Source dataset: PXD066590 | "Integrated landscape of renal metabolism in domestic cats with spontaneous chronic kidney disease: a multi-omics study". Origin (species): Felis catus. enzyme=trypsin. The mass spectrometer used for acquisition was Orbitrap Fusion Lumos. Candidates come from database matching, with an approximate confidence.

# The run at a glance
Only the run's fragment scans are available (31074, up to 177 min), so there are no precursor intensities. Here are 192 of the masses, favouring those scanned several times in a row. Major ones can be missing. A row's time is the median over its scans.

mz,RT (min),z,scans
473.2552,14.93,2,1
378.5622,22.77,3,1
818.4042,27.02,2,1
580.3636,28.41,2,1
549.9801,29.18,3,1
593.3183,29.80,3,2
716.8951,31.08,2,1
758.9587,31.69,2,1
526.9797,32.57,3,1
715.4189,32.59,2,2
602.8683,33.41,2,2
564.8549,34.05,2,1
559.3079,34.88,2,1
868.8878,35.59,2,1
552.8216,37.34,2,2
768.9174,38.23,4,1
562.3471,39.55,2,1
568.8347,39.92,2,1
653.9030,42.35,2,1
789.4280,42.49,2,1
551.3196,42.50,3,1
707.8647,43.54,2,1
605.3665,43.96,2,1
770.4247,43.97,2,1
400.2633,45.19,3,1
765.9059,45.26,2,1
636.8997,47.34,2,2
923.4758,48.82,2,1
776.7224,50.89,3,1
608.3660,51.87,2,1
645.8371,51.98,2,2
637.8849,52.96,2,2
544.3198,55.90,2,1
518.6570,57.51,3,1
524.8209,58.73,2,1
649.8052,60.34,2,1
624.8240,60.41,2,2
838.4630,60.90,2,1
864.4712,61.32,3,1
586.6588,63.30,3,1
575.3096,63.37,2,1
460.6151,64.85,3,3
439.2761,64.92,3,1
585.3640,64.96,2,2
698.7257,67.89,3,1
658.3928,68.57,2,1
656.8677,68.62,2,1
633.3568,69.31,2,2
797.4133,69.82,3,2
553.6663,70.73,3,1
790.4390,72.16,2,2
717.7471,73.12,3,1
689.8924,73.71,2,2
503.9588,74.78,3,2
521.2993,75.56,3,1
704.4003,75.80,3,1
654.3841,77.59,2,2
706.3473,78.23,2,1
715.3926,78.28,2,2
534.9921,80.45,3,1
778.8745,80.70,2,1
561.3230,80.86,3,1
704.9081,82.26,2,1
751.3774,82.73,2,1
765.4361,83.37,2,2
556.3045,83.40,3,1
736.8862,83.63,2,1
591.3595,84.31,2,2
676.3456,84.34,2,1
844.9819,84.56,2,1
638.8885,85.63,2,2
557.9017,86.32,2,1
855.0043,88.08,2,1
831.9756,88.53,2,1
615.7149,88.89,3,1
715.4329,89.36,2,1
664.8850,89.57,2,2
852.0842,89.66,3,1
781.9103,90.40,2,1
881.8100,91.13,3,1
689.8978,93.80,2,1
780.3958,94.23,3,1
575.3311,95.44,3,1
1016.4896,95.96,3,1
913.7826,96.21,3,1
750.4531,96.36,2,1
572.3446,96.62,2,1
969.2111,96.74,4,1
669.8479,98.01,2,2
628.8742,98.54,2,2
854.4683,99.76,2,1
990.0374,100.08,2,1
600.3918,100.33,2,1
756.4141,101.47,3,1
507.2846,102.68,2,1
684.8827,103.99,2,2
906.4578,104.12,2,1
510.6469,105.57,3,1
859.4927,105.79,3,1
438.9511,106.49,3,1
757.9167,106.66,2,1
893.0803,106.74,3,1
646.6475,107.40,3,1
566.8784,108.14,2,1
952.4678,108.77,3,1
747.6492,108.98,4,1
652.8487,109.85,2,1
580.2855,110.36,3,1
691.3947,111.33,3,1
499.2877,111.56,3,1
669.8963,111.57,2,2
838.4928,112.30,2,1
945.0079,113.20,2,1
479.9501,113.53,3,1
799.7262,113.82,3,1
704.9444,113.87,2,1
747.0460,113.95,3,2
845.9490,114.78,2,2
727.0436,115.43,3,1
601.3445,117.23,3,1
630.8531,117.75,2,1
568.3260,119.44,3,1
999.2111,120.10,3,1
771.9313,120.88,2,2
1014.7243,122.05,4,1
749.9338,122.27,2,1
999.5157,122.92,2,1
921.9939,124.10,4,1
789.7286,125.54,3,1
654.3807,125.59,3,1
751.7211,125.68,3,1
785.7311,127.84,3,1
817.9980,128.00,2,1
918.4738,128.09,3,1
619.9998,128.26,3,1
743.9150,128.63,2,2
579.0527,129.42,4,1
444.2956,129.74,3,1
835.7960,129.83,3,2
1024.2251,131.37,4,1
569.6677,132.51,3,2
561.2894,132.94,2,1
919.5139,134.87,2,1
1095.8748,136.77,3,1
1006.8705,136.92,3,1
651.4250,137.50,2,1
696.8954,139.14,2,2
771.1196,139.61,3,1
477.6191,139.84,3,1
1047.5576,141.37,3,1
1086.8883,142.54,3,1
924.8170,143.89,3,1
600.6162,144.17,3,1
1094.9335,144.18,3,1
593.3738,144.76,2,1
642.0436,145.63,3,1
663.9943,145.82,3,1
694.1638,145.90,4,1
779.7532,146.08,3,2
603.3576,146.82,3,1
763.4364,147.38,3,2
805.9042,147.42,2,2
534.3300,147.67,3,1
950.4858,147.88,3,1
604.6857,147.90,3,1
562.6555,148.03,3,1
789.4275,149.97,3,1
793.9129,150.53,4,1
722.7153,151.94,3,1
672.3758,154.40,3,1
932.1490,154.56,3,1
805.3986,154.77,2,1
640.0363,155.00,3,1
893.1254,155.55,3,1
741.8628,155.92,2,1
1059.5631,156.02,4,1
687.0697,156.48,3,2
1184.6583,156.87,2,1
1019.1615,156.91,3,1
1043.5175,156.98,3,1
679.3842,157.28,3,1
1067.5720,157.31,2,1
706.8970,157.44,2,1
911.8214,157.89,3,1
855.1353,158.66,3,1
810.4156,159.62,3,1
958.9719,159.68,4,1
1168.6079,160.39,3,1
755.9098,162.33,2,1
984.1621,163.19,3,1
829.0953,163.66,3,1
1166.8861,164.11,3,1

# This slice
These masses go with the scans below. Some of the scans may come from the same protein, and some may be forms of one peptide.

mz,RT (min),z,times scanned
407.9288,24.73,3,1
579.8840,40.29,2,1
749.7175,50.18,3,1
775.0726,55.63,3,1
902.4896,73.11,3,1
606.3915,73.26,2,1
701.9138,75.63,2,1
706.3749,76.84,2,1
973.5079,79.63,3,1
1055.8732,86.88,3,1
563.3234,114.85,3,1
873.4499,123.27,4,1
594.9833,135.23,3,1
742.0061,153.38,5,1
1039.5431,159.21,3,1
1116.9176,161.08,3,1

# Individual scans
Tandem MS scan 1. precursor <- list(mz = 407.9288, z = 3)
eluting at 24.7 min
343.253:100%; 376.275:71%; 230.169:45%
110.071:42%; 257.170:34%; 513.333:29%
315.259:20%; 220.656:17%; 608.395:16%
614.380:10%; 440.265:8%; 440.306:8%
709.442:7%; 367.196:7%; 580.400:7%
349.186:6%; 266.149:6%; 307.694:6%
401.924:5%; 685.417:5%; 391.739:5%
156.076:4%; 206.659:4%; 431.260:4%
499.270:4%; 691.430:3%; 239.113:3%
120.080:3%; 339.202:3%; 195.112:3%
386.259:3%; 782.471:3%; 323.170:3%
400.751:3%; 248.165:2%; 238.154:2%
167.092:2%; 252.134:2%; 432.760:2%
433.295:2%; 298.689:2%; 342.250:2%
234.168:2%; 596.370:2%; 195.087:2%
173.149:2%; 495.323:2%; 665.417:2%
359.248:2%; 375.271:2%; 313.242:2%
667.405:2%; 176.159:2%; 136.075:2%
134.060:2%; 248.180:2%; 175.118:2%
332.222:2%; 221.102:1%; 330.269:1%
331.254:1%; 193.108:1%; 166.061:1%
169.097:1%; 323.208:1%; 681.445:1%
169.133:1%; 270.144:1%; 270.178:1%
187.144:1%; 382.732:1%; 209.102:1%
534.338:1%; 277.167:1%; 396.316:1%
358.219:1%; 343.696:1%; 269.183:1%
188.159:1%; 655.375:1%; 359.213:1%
Possible identities:
  [TMT6plex]-IPPATHK[TMT6plex] (99%)
Source protein: STI1 domain-containing protein (ST13, A0ABI8ABR4)
Labelled peaks:
376.275 → y1
513.333 → y2
257.170 → y2²⁺
614.380 → y3
307.694 → y3²⁺
685.417 → y4
782.471 → y5
391.739 → y5²⁺
440.265 → y6²⁺
343.253 → b1
440.306 → b2
608.395 → b4
709.442 → b5
359.248 → y1-NH3
495.323 → y2-H2O
596.370 → y3-H2O
298.689 → y3-H2O²⁺
667.405 → y4-H2O
382.732 → y5-H2O²⁺
431.260 → y6-H2O²⁺
691.430 → b5-H2O
315.259 → a1
580.400 → a4
681.445 → a5
401.924 → precursor-H2O³⁺
169.097 → int PA
195.112 → int PP
221.102 → int TH-H2O
239.113 → int TH
252.134 → int PAT-H2O
266.149 → int PPA
270.144 → int PAT
367.196 → int PPAT
110.071 → H immonium
230.169 → tag ion

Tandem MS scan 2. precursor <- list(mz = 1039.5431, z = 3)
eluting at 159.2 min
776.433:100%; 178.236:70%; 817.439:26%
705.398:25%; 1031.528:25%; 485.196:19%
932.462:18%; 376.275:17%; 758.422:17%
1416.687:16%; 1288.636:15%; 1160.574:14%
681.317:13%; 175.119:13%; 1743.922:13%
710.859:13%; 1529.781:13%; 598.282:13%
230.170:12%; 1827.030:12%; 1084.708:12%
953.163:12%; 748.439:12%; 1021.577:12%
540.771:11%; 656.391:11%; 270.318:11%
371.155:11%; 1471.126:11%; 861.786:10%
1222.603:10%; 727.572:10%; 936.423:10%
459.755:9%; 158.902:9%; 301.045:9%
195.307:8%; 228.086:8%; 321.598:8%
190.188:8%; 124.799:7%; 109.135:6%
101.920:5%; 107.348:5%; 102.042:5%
Possible identities:
  [TMT6plex]-SVTTSAPGSENLTLIQQEVDALEELSR (90%)
Source protein: G protein-coupled receptor 89B (GPR89A, A0ABI7ZKZ9)
Labelled peaks:
175.119 → y1
817.439 → y7
932.462 → y8
1031.528 → y9
1160.574 → y10
1288.636 → y11
1416.687 → y12
1529.781 → y13
1743.922 → y15
705.398 → b5
776.433 → b6
758.422 → b6-H2O
748.439 → a6
371.155 → int PGSE
485.196 → int PGSEN
598.282 → int PGSENL
230.170 → tag ion

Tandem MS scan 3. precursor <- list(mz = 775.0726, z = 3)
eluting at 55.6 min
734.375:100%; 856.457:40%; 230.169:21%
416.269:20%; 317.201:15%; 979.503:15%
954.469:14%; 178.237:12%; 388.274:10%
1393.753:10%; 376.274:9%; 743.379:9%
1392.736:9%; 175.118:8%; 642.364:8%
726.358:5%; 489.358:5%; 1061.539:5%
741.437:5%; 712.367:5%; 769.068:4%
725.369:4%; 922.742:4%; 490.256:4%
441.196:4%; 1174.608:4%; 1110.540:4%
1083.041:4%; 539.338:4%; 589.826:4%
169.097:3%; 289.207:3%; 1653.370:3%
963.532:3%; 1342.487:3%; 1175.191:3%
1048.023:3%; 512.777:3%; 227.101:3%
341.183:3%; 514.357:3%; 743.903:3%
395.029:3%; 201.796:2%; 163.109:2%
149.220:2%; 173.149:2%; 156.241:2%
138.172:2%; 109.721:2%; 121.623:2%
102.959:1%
Possible identities:
  [TMT6plex]-SVPEVDPAATMPRPQSQQR (90%)
Source protein: Target of myb1 like 2 membrane trafficking protein (TOM1L2, A0ABI8AEM3)
Labelled peaks:
175.118 → y1
743.379 → y6
734.375 → y13²⁺
954.469 → y17²⁺
317.201 → b1
416.269 → b2
642.364 → b4
741.437 → b5
856.457 → b6
725.369 → y6-H2O
979.503 → y8-NH3
490.256 → y8-NH3²⁺
1110.540 → y9-NH3
289.207 → a1
388.274 → a2
769.068 → precursor-H2O³⁺
169.097 → int PA
227.101 → int PE
341.183 → int PAAT
441.196 → int PEVD
230.169 → tag ion

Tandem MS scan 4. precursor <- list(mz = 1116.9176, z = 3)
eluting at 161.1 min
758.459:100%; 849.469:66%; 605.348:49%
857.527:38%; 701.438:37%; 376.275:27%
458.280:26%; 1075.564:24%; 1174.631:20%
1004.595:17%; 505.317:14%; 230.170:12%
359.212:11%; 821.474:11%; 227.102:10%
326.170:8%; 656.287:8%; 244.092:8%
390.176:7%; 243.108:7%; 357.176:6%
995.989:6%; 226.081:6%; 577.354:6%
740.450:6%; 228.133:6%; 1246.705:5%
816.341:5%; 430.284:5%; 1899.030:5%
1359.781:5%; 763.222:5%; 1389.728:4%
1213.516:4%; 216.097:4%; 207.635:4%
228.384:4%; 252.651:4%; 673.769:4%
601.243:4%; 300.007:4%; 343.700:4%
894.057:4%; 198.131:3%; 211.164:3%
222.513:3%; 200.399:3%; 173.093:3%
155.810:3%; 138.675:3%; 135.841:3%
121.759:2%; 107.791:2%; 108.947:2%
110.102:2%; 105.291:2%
Possible identities:
  [TMT6plex]-EVFPFPEVSQDELNEINQFVGPVEK[TMT6plex] (99%)
Source protein: Acyl-CoA dehydrogenase family member 9 (ACAD9, A0ABI7WV79)
Labelled peaks:
376.275 → y1
505.317 → y2
701.438 → y4
758.459 → y5
857.527 → y6
1004.595 → y7
1246.705 → y9
1359.781 → y10
359.212 → b1
458.280 → b2
605.348 → b3
849.469 → b5
1075.564 → b7
1174.631 → b8
1389.728 → b10
740.450 → y5-H2O
430.284 → a2
577.354 → a3
821.474 → a5
216.097 → int SQ
227.102 → int PE
228.133 → int LN
243.108 → int NQ
244.092 → int QD
326.170 → int PEV
357.176 → int ELN
390.176 → int NQF
656.287 → int PEVSQD
230.170 → tag ion

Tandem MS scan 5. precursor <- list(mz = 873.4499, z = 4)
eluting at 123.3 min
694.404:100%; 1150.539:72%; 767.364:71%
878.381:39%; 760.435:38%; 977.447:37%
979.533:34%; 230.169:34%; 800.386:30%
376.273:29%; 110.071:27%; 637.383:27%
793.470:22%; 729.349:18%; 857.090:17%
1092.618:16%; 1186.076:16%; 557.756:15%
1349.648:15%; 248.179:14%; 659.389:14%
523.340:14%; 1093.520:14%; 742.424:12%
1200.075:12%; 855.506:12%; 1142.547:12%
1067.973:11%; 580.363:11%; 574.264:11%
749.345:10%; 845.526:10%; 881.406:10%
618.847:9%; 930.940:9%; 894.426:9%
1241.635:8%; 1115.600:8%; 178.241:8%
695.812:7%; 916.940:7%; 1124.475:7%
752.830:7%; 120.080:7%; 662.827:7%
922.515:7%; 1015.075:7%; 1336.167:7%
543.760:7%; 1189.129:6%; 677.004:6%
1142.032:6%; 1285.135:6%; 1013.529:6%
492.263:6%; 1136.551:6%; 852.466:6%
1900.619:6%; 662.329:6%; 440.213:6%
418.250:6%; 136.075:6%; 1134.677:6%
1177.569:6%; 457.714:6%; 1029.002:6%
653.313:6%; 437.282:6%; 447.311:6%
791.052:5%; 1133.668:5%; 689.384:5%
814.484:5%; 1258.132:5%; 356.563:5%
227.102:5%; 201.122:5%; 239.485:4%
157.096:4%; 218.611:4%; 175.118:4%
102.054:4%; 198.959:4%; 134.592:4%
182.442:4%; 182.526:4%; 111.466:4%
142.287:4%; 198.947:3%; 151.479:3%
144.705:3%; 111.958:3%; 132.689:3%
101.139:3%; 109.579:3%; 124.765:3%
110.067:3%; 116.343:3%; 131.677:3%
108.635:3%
Possible identities:
  [TMT6plex]-GSNTC[Carbamidomethyl]EVHFENTRVPVENVLGEVGGGFK[TMT6plex] (99%)
Source protein: Acyl-CoA dehydrogenase family member 9 (ACAD9, A0ABI7WV79)
Labelled peaks:
376.273 → y1
523.340 → y2
580.363 → y3
637.383 → y4
694.404 → y5
793.470 → y6
922.515 → y7
979.533 → y8
1092.618 → y9
1115.600 → y19²⁺
1189.129 → y20²⁺
749.345 → b5
878.381 → b6
977.447 → b7
557.756 → b8²⁺
695.812 → b10²⁺
752.830 → b11²⁺
881.406 → b13²⁺
930.940 → b14²⁺
653.313 → b15³⁺
1029.002 → b16²⁺
1093.520 → b17²⁺
729.349 → b17³⁺
1150.539 → b18²⁺
767.364 → b18³⁺
1200.075 → b19²⁺
800.386 → b19³⁺
1285.135 → b21²⁺
857.090 → b21³⁺
1349.648 → b22²⁺
1142.032 → b18-NH3²⁺
157.096 → int VG
440.213 → int PVEN
102.054 → E immonium
110.071 → H immonium
120.080 → F immonium
230.169 → tag ion

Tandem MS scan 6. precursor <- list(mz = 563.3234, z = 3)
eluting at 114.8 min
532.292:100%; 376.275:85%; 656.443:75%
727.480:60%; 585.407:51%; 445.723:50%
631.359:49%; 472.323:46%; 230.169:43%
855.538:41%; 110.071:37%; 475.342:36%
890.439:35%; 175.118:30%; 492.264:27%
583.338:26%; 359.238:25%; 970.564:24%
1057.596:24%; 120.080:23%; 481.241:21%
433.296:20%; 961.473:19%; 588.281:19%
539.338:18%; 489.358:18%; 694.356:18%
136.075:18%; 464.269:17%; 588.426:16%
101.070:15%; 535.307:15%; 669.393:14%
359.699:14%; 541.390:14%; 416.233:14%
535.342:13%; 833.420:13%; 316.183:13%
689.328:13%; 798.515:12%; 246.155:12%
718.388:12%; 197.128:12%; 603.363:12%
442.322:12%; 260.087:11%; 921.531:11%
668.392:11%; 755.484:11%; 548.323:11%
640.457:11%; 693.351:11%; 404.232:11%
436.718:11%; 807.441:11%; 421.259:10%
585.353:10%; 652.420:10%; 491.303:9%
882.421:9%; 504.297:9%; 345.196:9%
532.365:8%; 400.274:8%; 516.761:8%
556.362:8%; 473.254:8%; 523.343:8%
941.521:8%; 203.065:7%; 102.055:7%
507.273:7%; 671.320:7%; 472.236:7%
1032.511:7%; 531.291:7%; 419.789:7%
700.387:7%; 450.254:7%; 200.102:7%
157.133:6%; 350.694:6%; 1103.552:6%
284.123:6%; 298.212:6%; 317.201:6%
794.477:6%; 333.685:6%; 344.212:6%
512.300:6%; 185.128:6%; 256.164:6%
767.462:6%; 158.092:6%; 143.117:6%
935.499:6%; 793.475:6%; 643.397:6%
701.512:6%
Possible identities:
  [TMT6plex]-SSQVSDGAAALLLAR (99%)
Source protein: Acetyl-CoA acyltransferase 1 (ACAA1, A0ABI7WP67)
Labelled peaks:
175.118 → y1
246.155 → y2
359.238 → y3
472.323 → y4
585.407 → y5
656.443 → y6
727.480 → y7
798.515 → y8
855.538 → y9
970.564 → y10
1057.596 → y11
317.201 → b1
404.232 → b2
532.292 → b3
631.359 → b4
718.388 → b5
833.420 → b6
890.439 → b7
961.473 → b8
1032.511 → b9
1103.552 → b10
158.092 → y1-NH3
504.297 → a3
603.363 → a4
200.102 → int GAA
256.164 → int AAL
260.087 → int SDG
298.212 → int ALL
101.070 → Q immonium
230.169 → tag ion

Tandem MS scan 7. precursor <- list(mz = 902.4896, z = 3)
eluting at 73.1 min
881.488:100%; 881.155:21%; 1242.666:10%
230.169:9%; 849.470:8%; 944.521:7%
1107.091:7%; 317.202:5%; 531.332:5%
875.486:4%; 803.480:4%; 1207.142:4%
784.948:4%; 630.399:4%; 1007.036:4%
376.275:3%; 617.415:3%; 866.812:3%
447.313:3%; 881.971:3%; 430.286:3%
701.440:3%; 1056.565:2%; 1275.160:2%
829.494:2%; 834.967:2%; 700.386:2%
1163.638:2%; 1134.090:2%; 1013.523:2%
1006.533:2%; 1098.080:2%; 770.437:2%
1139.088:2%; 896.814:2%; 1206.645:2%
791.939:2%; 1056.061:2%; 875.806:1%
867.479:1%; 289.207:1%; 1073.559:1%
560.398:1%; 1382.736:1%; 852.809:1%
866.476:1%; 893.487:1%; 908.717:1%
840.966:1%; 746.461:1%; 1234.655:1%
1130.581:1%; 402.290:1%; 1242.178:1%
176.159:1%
Possible identities:
  [TMT6plex]-SITVAQDEGIRPNTTM[Oxidation]EGLAK[TMT6plex] (99%)
Source protein: Acetyl-CoA acyltransferase 1 (ACAA1, A0ABI7WP67)
Labelled peaks:
376.275 → y1
447.313 → y2
560.398 → y3
617.415 → y4
746.461 → y5
893.487 → y6
317.202 → b1
430.286 → b2
531.332 → b3
630.399 → b4
701.440 → b5
829.494 → b6
944.521 → b7
1073.559 → b8
1130.581 → b9
700.386 → b11²⁺
875.486 → y6-H2O
1382.736 → b11-NH3
289.207 → a1
402.290 → a2
881.155 → precursor-CH4SO³⁺
896.814 → precursor-NH3³⁺
230.169 → tag ion

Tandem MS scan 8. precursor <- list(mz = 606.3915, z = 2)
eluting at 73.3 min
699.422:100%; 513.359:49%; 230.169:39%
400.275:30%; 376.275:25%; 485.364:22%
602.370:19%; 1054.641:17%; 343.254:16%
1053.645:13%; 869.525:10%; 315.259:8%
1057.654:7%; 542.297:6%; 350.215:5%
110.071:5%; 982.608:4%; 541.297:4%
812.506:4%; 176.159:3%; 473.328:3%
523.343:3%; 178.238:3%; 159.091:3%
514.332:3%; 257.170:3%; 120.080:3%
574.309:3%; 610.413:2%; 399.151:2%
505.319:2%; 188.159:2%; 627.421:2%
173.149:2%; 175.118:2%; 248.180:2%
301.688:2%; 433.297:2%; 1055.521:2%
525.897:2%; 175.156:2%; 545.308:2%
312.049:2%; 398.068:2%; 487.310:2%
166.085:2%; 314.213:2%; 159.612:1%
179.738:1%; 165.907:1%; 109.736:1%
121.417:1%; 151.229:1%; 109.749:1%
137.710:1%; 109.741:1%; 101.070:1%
Possible identities:
  [TMT6plex]-LGLPPEK[TMT6plex] (99%)
Source protein: Acetyl-CoA acyltransferase 1 (ACAA1, A0ABI7WP67)
Labelled peaks:
376.275 → y1
505.319 → y2
602.370 → y3
699.422 → y4
350.215 → y4²⁺
812.506 → y5
869.525 → y6
343.254 → b1
400.275 → b2
513.359 → b3
610.413 → b4
487.310 → y2-H2O
315.259 → a1
485.364 → a3
230.169 → tag ion

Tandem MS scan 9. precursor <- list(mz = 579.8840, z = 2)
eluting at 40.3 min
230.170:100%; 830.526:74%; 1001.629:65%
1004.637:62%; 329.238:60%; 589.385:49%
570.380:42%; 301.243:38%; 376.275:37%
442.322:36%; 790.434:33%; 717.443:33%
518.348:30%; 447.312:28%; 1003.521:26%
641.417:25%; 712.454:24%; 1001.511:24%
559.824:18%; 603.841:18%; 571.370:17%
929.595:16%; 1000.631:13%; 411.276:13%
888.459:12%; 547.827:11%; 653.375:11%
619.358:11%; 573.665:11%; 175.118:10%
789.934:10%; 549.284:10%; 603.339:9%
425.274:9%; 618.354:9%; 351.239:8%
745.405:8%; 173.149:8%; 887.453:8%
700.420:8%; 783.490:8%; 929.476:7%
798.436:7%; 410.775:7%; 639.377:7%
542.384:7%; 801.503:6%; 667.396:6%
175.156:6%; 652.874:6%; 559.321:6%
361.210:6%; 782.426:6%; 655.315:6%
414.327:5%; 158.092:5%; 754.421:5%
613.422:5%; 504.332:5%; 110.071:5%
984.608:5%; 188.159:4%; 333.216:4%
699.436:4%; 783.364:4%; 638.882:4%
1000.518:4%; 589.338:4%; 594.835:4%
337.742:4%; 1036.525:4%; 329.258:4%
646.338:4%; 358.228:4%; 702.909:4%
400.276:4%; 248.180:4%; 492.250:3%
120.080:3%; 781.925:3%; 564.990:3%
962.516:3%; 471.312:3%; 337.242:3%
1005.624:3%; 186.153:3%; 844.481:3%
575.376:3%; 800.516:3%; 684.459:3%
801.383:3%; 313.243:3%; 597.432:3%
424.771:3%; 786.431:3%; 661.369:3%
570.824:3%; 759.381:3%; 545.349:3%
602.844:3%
Possible identities:
  [TMT6plex]-VLQAAAK[TMT6plex] (99%)
Source protein: V-type proton ATPase subunit a (ATP6V0A1, A0ABI7X4V1)
Labelled peaks:
376.275 → y1
447.312 → y2
518.348 → y3
589.385 → y4
717.443 → y5
830.526 → y6
329.238 → b1
442.322 → b2
570.380 → b3
641.417 → b4
712.454 → b5
783.490 → b6
700.420 → y5-NH3
301.243 → a1
414.327 → a2
542.384 → a3
613.422 → a4
684.459 → a5
571.370 → precursor-NH3²⁺
230.170 → tag ion

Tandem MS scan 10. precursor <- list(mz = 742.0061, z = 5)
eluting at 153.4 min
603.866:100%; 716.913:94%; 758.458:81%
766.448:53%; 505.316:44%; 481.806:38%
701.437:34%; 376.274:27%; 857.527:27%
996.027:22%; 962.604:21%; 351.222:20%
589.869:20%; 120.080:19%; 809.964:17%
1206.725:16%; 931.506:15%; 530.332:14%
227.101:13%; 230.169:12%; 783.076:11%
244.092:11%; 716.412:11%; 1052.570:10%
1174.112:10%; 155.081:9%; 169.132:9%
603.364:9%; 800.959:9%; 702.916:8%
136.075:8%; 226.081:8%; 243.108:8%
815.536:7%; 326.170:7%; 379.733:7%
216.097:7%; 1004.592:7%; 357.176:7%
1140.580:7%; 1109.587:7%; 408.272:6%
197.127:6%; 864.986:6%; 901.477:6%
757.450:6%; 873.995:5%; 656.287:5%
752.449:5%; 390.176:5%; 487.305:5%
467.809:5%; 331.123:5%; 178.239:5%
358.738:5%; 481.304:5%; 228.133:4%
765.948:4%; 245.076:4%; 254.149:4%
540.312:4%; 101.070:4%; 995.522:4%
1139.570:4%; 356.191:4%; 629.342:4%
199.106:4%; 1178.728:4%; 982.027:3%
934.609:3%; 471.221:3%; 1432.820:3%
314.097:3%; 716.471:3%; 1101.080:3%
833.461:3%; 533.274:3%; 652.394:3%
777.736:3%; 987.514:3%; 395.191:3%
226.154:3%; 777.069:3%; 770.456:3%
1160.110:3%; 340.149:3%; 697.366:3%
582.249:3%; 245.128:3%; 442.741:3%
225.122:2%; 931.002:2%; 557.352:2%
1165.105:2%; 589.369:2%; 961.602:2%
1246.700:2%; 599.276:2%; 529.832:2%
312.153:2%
Compared with scan 4, this peptide measures about 357.26 Da heavier. Recurring here: that scan's y1, y2, y4, y5, y6, y7 and y9. Moved by the same mass: scan 4's b1 to 716.471 (b2 here), b2 to 815.536 (b3 here), b3 to 962.604 (b4 here), b5 to 1206.725 (b6 here), b7 to 1432.820 (b8 here).
Possible identities:
  [TMT6plex]-K[TMT6plex]EVFPFPEVSQDELNEINQFVGPVEK[TMT6plex] (99%)
Source protein: Acyl-CoA dehydrogenase family member 9 (ACAD9, A0ABI7WV79)
Labelled peaks:
376.274 → y1
505.316 → y2
701.437 → y4
351.222 → y4²⁺
758.458 → y5
379.733 → y5²⁺
857.527 → y6
1004.592 → y7
1246.700 → y9
716.471 → b2
358.738 → b2²⁺
815.536 → b3
408.272 → b3²⁺
962.604 → b4
481.806 → b4²⁺
530.332 → b5²⁺
1206.725 → b6
603.866 → b6²⁺
652.394 → b7²⁺
1432.820 → b8
716.913 → b8²⁺
766.448 → b9²⁺
809.964 → b10²⁺
873.995 → b11²⁺
931.506 → b12²⁺
996.027 → b13²⁺
1052.570 → b14²⁺
1109.587 → b15²⁺
1174.112 → b16²⁺
487.305 → y2-H2O
800.959 → b10-H2O²⁺
864.986 → b11-H2O²⁺
987.514 → b13-NH3²⁺
1101.080 → b15-NH3²⁺
1165.105 → b16-H2O²⁺
934.609 → a4
1178.728 → a6
155.081 → int GP
169.132 → int PV-CO
197.127 → int PV
199.106 → int PE-CO
216.097 → int SQ
227.101 → int PE
228.133 → int LN
243.108 → int NQ
244.092 → int QD
245.076 → int DE
245.128 → int FP
254.149 → int VGP
326.170 → int PEV
331.123 → int SQD
356.191 → int INQ
357.176 → int ELN
390.176 → int NQF
471.221 → int PFPE
656.287 → int PEVSQD
101.070 → Q immonium
120.080 → F immonium
230.169 → tag ion

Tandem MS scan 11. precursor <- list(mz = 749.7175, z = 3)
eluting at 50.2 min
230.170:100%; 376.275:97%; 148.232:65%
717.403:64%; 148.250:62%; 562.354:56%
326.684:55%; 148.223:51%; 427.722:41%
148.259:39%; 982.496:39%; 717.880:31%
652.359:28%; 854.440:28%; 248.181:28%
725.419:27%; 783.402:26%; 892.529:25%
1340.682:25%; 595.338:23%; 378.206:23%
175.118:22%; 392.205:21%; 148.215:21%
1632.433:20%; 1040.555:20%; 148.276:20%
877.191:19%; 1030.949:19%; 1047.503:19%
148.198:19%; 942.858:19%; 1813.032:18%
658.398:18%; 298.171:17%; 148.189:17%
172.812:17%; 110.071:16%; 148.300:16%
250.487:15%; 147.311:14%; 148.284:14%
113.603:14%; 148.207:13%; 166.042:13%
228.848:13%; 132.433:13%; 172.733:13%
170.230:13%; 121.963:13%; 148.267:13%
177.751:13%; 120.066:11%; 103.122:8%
Possible identities:
  [TMT6plex]-EVHGMAQPSQNNYWK[TMT6plex] (99%)
Source protein: MIR domain-containing protein (SDF2, A0ABI7ZB73)
Labelled peaks:
376.275 → y1
562.354 → y2
725.419 → y3
595.338 → b3
298.171 → b3²⁺
652.359 → b4
326.684 → b4²⁺
783.402 → b5
392.205 → b5²⁺
854.440 → b6
427.722 → b6²⁺
982.496 → b7
110.071 → H immonium
230.170 → tag ion

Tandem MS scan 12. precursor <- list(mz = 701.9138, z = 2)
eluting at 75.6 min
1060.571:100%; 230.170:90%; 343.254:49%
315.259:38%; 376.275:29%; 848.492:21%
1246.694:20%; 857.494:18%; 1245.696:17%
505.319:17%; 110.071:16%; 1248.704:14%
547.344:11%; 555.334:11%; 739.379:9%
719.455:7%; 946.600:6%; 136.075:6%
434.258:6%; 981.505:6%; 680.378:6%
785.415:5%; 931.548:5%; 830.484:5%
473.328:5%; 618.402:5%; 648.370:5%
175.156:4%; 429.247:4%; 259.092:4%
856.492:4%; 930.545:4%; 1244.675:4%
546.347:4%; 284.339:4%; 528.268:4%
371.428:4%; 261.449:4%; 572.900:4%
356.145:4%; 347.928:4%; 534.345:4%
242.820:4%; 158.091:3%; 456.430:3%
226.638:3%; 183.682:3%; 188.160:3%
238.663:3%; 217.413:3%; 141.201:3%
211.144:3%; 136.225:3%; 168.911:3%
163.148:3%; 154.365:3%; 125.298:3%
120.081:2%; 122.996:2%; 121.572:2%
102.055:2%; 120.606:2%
Possible identities:
  [TMT6plex]-IPDETLEK[TMT6plex] (99%)
Source protein: Acyl-CoA dehydrogenase family member 9 (ACAD9, A0ABI7WV79)
Labelled peaks:
376.275 → y1
505.319 → y2
618.402 → y3
719.455 → y4
848.492 → y5
1060.571 → y7
343.254 → b1
555.334 → b3
830.484 → y5-H2O
315.259 → a1
102.055 → E immonium
230.170 → tag ion

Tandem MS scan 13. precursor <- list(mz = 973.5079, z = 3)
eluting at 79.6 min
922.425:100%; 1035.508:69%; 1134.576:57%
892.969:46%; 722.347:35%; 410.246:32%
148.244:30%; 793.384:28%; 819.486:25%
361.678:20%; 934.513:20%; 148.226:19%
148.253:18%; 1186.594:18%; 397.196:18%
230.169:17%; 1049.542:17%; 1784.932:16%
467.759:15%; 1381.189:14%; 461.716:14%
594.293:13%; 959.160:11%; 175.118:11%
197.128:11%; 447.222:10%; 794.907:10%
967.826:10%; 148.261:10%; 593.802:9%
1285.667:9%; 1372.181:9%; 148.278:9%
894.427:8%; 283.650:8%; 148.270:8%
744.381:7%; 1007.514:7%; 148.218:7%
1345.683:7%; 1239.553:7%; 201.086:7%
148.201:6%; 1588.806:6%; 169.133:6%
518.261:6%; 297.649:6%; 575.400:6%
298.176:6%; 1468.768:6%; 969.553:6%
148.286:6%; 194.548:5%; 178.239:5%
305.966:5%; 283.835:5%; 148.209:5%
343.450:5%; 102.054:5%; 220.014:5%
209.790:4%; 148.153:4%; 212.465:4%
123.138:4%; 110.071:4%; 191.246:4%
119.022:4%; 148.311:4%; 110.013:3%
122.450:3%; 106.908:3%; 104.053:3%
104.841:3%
Possible identities:
  [TMT6plex]-GC[Carbamidomethyl]FQAEIVPVTTTVHDDK[TMT6plex]GTER (99%)
Source protein: Acetyl-CoA acyltransferase 1 (ACAA1, A0ABI7WP67)
Labelled peaks:
175.118 → y1
819.486 → y5
410.246 → y5²⁺
934.513 → y6
467.759 → y6²⁺
1049.542 → y7
1186.594 → y8
593.802 → y8²⁺
1285.667 → y9
744.381 → y11²⁺
1588.806 → y12
794.907 → y12²⁺
1784.932 → y14
892.969 → y14²⁺
447.222 → b2
594.293 → b3
722.347 → b4
793.384 → b5
922.425 → b6
1035.508 → b7
1134.576 → b8
894.427 → a6
1007.514 → a7
967.826 → precursor-NH3³⁺
169.133 → int VP-CO
197.128 → int VP
201.086 → int AE
298.176 → int PVT
102.054 → E immonium
110.071 → H immonium
230.169 → tag ion

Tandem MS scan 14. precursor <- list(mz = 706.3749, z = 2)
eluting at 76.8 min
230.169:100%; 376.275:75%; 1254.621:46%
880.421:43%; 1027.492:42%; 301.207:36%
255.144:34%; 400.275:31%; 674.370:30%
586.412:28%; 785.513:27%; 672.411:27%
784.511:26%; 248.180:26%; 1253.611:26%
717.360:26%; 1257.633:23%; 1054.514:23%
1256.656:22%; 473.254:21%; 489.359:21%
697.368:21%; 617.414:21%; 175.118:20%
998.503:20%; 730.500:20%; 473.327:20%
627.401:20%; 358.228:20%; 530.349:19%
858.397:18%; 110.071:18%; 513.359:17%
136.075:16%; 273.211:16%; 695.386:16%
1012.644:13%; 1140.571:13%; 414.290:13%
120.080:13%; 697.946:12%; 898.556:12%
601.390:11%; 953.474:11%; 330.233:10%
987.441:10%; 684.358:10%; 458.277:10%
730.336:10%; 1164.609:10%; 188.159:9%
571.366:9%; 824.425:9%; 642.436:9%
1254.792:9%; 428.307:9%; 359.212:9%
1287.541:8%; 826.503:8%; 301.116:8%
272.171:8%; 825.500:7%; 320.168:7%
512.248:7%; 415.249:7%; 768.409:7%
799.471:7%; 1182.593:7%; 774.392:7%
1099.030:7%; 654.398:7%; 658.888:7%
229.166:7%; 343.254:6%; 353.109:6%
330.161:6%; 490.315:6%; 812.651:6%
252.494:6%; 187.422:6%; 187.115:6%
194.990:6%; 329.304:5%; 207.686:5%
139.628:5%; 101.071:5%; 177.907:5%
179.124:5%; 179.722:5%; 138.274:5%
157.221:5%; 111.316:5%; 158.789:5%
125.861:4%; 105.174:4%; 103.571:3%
Possible identities:
  [TMT6plex]-QTEEYFLPR (99%)
Source protein: Glutamine-dependent NAD(+) synthetase (NADSYN1, A0ABI7W2E5)
Labelled peaks:
175.118 → y1
272.171 → y2
695.386 → y5
824.425 → y6
953.474 → y7
1054.514 → y8
358.228 → b1
717.360 → b4
880.421 → b5
1027.492 → b6
1140.571 → b7
255.144 → y2-NH3
330.233 → a1
697.368 → precursor-H2O²⁺
101.071 → Q immonium
120.080 → F immonium
136.075 → Y immonium
230.169 → tag ion
Looks chimeric with: [TMT6plex]-AVLNPTPIK[TMT6plex], charge 2, m/z 705.96; its peaks: y1 376.275, b2 400.275, y2 489.359, b3 513.359, y3 586.412, b4 627.401, y5 784.511, b6 825.500, y6 898.556

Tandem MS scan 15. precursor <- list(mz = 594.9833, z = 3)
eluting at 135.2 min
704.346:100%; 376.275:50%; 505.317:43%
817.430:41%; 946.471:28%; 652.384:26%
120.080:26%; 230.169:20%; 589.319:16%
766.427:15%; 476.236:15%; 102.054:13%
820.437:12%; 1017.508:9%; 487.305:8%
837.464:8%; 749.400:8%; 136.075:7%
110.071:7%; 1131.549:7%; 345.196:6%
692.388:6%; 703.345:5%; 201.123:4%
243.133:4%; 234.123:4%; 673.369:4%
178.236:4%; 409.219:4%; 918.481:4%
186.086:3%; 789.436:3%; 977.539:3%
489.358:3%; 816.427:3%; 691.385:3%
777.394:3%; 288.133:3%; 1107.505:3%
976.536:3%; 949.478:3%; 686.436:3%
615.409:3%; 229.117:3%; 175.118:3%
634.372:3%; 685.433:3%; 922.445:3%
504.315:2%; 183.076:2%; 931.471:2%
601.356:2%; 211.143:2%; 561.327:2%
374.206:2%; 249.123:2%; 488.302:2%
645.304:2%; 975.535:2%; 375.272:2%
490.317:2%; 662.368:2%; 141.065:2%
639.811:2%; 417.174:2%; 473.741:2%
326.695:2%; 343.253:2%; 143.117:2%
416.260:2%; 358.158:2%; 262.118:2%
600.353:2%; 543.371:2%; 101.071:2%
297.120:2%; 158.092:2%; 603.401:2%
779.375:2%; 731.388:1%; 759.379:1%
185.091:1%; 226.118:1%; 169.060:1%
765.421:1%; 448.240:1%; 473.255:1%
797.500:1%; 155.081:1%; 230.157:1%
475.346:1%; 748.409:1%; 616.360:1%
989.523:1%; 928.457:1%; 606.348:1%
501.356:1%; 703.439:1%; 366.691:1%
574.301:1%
Possible identities:
  [TMT6plex]-DMIDLEANFEK[TMT6plex] (99%)
Source protein: V-type proton ATPase subunit a (ATP6V0A1, A0ABI7X4V1)
Labelled peaks:
376.275 → y1
505.317 → y2
652.384 → y3
326.695 → y3²⁺
766.427 → y4
837.464 → y5
345.196 → b1
476.236 → b2
589.319 → b3
704.346 → b4
817.430 → b5
946.471 → b6
1017.508 → b7
1131.549 → b8
487.305 → y2-H2O
634.372 → y3-H2O
749.400 → y4-NH3
820.437 → y5-NH3
949.478 → y6-NH3
928.457 → b6-H2O
448.240 → a2
561.327 → a3
789.436 → a5
918.481 → a6
158.092 → int AN-CO
186.086 → int AN
201.123 → int ID-CO
229.117 → int ID
234.123 → int NF-CO
243.133 → int LE
262.118 → int NF
358.158 → int DLE
102.054 → E immonium
120.080 → F immonium
230.169 → tag ion

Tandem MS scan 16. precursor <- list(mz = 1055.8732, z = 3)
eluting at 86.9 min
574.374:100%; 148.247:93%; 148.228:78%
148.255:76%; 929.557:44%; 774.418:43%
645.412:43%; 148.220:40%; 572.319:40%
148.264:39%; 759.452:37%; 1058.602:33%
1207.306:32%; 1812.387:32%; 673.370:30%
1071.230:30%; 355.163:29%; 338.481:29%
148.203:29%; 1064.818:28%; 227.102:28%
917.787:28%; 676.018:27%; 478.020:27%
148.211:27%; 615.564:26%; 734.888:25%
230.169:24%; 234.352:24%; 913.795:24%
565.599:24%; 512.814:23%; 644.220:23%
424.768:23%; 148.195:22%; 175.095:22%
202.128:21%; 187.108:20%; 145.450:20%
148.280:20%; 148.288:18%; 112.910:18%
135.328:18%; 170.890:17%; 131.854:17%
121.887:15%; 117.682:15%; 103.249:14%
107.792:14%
Possible identities:
  [TMT6plex]-NVETTPANNEGGPEQGPSVEGLNAPTK[TMT6plex] (90%)
Source protein: ADP-ribosylation factor GTPase-activating protein 3 (ARFGAP3, A0ABI7Y6S8)
Labelled peaks:
574.374 → y3
645.412 → y4
759.452 → y5
929.557 → y7
1058.602 → y8
572.319 → b3
673.370 → b4
774.418 → b5
355.163 → int PEQ
230.169 → tag ion

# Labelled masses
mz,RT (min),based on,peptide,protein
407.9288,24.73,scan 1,[TMT6plex]-IPPATHK[TMT6plex],ST13
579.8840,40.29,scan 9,[TMT6plex]-VLQAAAK[TMT6plex],ATP6V0A1
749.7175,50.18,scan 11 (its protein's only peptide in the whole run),[TMT6plex]-EVHGMAQPSQNNYWK[TMT6plex],SDF2 (rests on one peptide)
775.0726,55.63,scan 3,[TMT6plex]-SVPEVDPAATMPRPQSQQR,TOM1L2
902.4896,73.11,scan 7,[TMT6plex]-SITVAQDEGIRPNTTM[Oxidation]EGLAK[TMT6plex],ACAA1
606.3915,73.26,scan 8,[TMT6plex]-LGLPPEK[TMT6plex],ACAA1
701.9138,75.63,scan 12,[TMT6plex]-IPDETLEK[TMT6plex],ACAD9
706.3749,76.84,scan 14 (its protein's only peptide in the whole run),[TMT6plex]-QTEEYFLPR,NADSYN1 (rests on one peptide)
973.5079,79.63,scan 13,[TMT6plex]-GC[Carbamidomethyl]FQAEIVPVTTTVHDDK[TMT6plex]GTER,ACAA1
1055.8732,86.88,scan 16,[TMT6plex]-NVETTPANNEGGPEQGPSVEGLNAPTK[TMT6plex],ARFGAP3
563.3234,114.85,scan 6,[TMT6plex]-SSQVSDGAAALLLAR,ACAA1
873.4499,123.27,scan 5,[TMT6plex]-GSNTC[Carbamidomethyl]EVHFENTRVPVENVLGEVGGGFK[TMT6plex],ACAD9
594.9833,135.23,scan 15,[TMT6plex]-DMIDLEANFEK[TMT6plex],ATP6V0A1
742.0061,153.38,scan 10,[TMT6plex]-K[TMT6plex]EVFPFPEVSQDELNEINQFVGPVEK[TMT6plex],ACAD9
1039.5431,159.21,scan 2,[TMT6plex]-SVTTSAPGSENLTLIQQEVDALEELSR,GPR89A
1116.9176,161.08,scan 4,[TMT6plex]-EVFPFPEVSQDELNEINQFVGPVEK[TMT6plex],ACAD9

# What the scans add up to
- Scans 4, 5, 10 and 12: 4 peptides of Acyl-CoA dehydrogenase family member 9 (ACAD9, A0ABI7WV79). These scans cover residues 51-76, 93-100 and 267-294 of its 621 residues.
- Scans 6, 7, 8 and 13: 4 peptides of Acetyl-CoA acyltransferase 1 (ACAA1, A0ABI7WP67). These scans cover residues 219-261, 277-291 and 361-367 of its 426 residues.
- Scans 9 and 15: 2 peptides of V-type proton ATPase subunit a (ATP6V0A1, A0ABI7X4V1). These scans cover residues 93-103 and 282-288 of its 907 residues.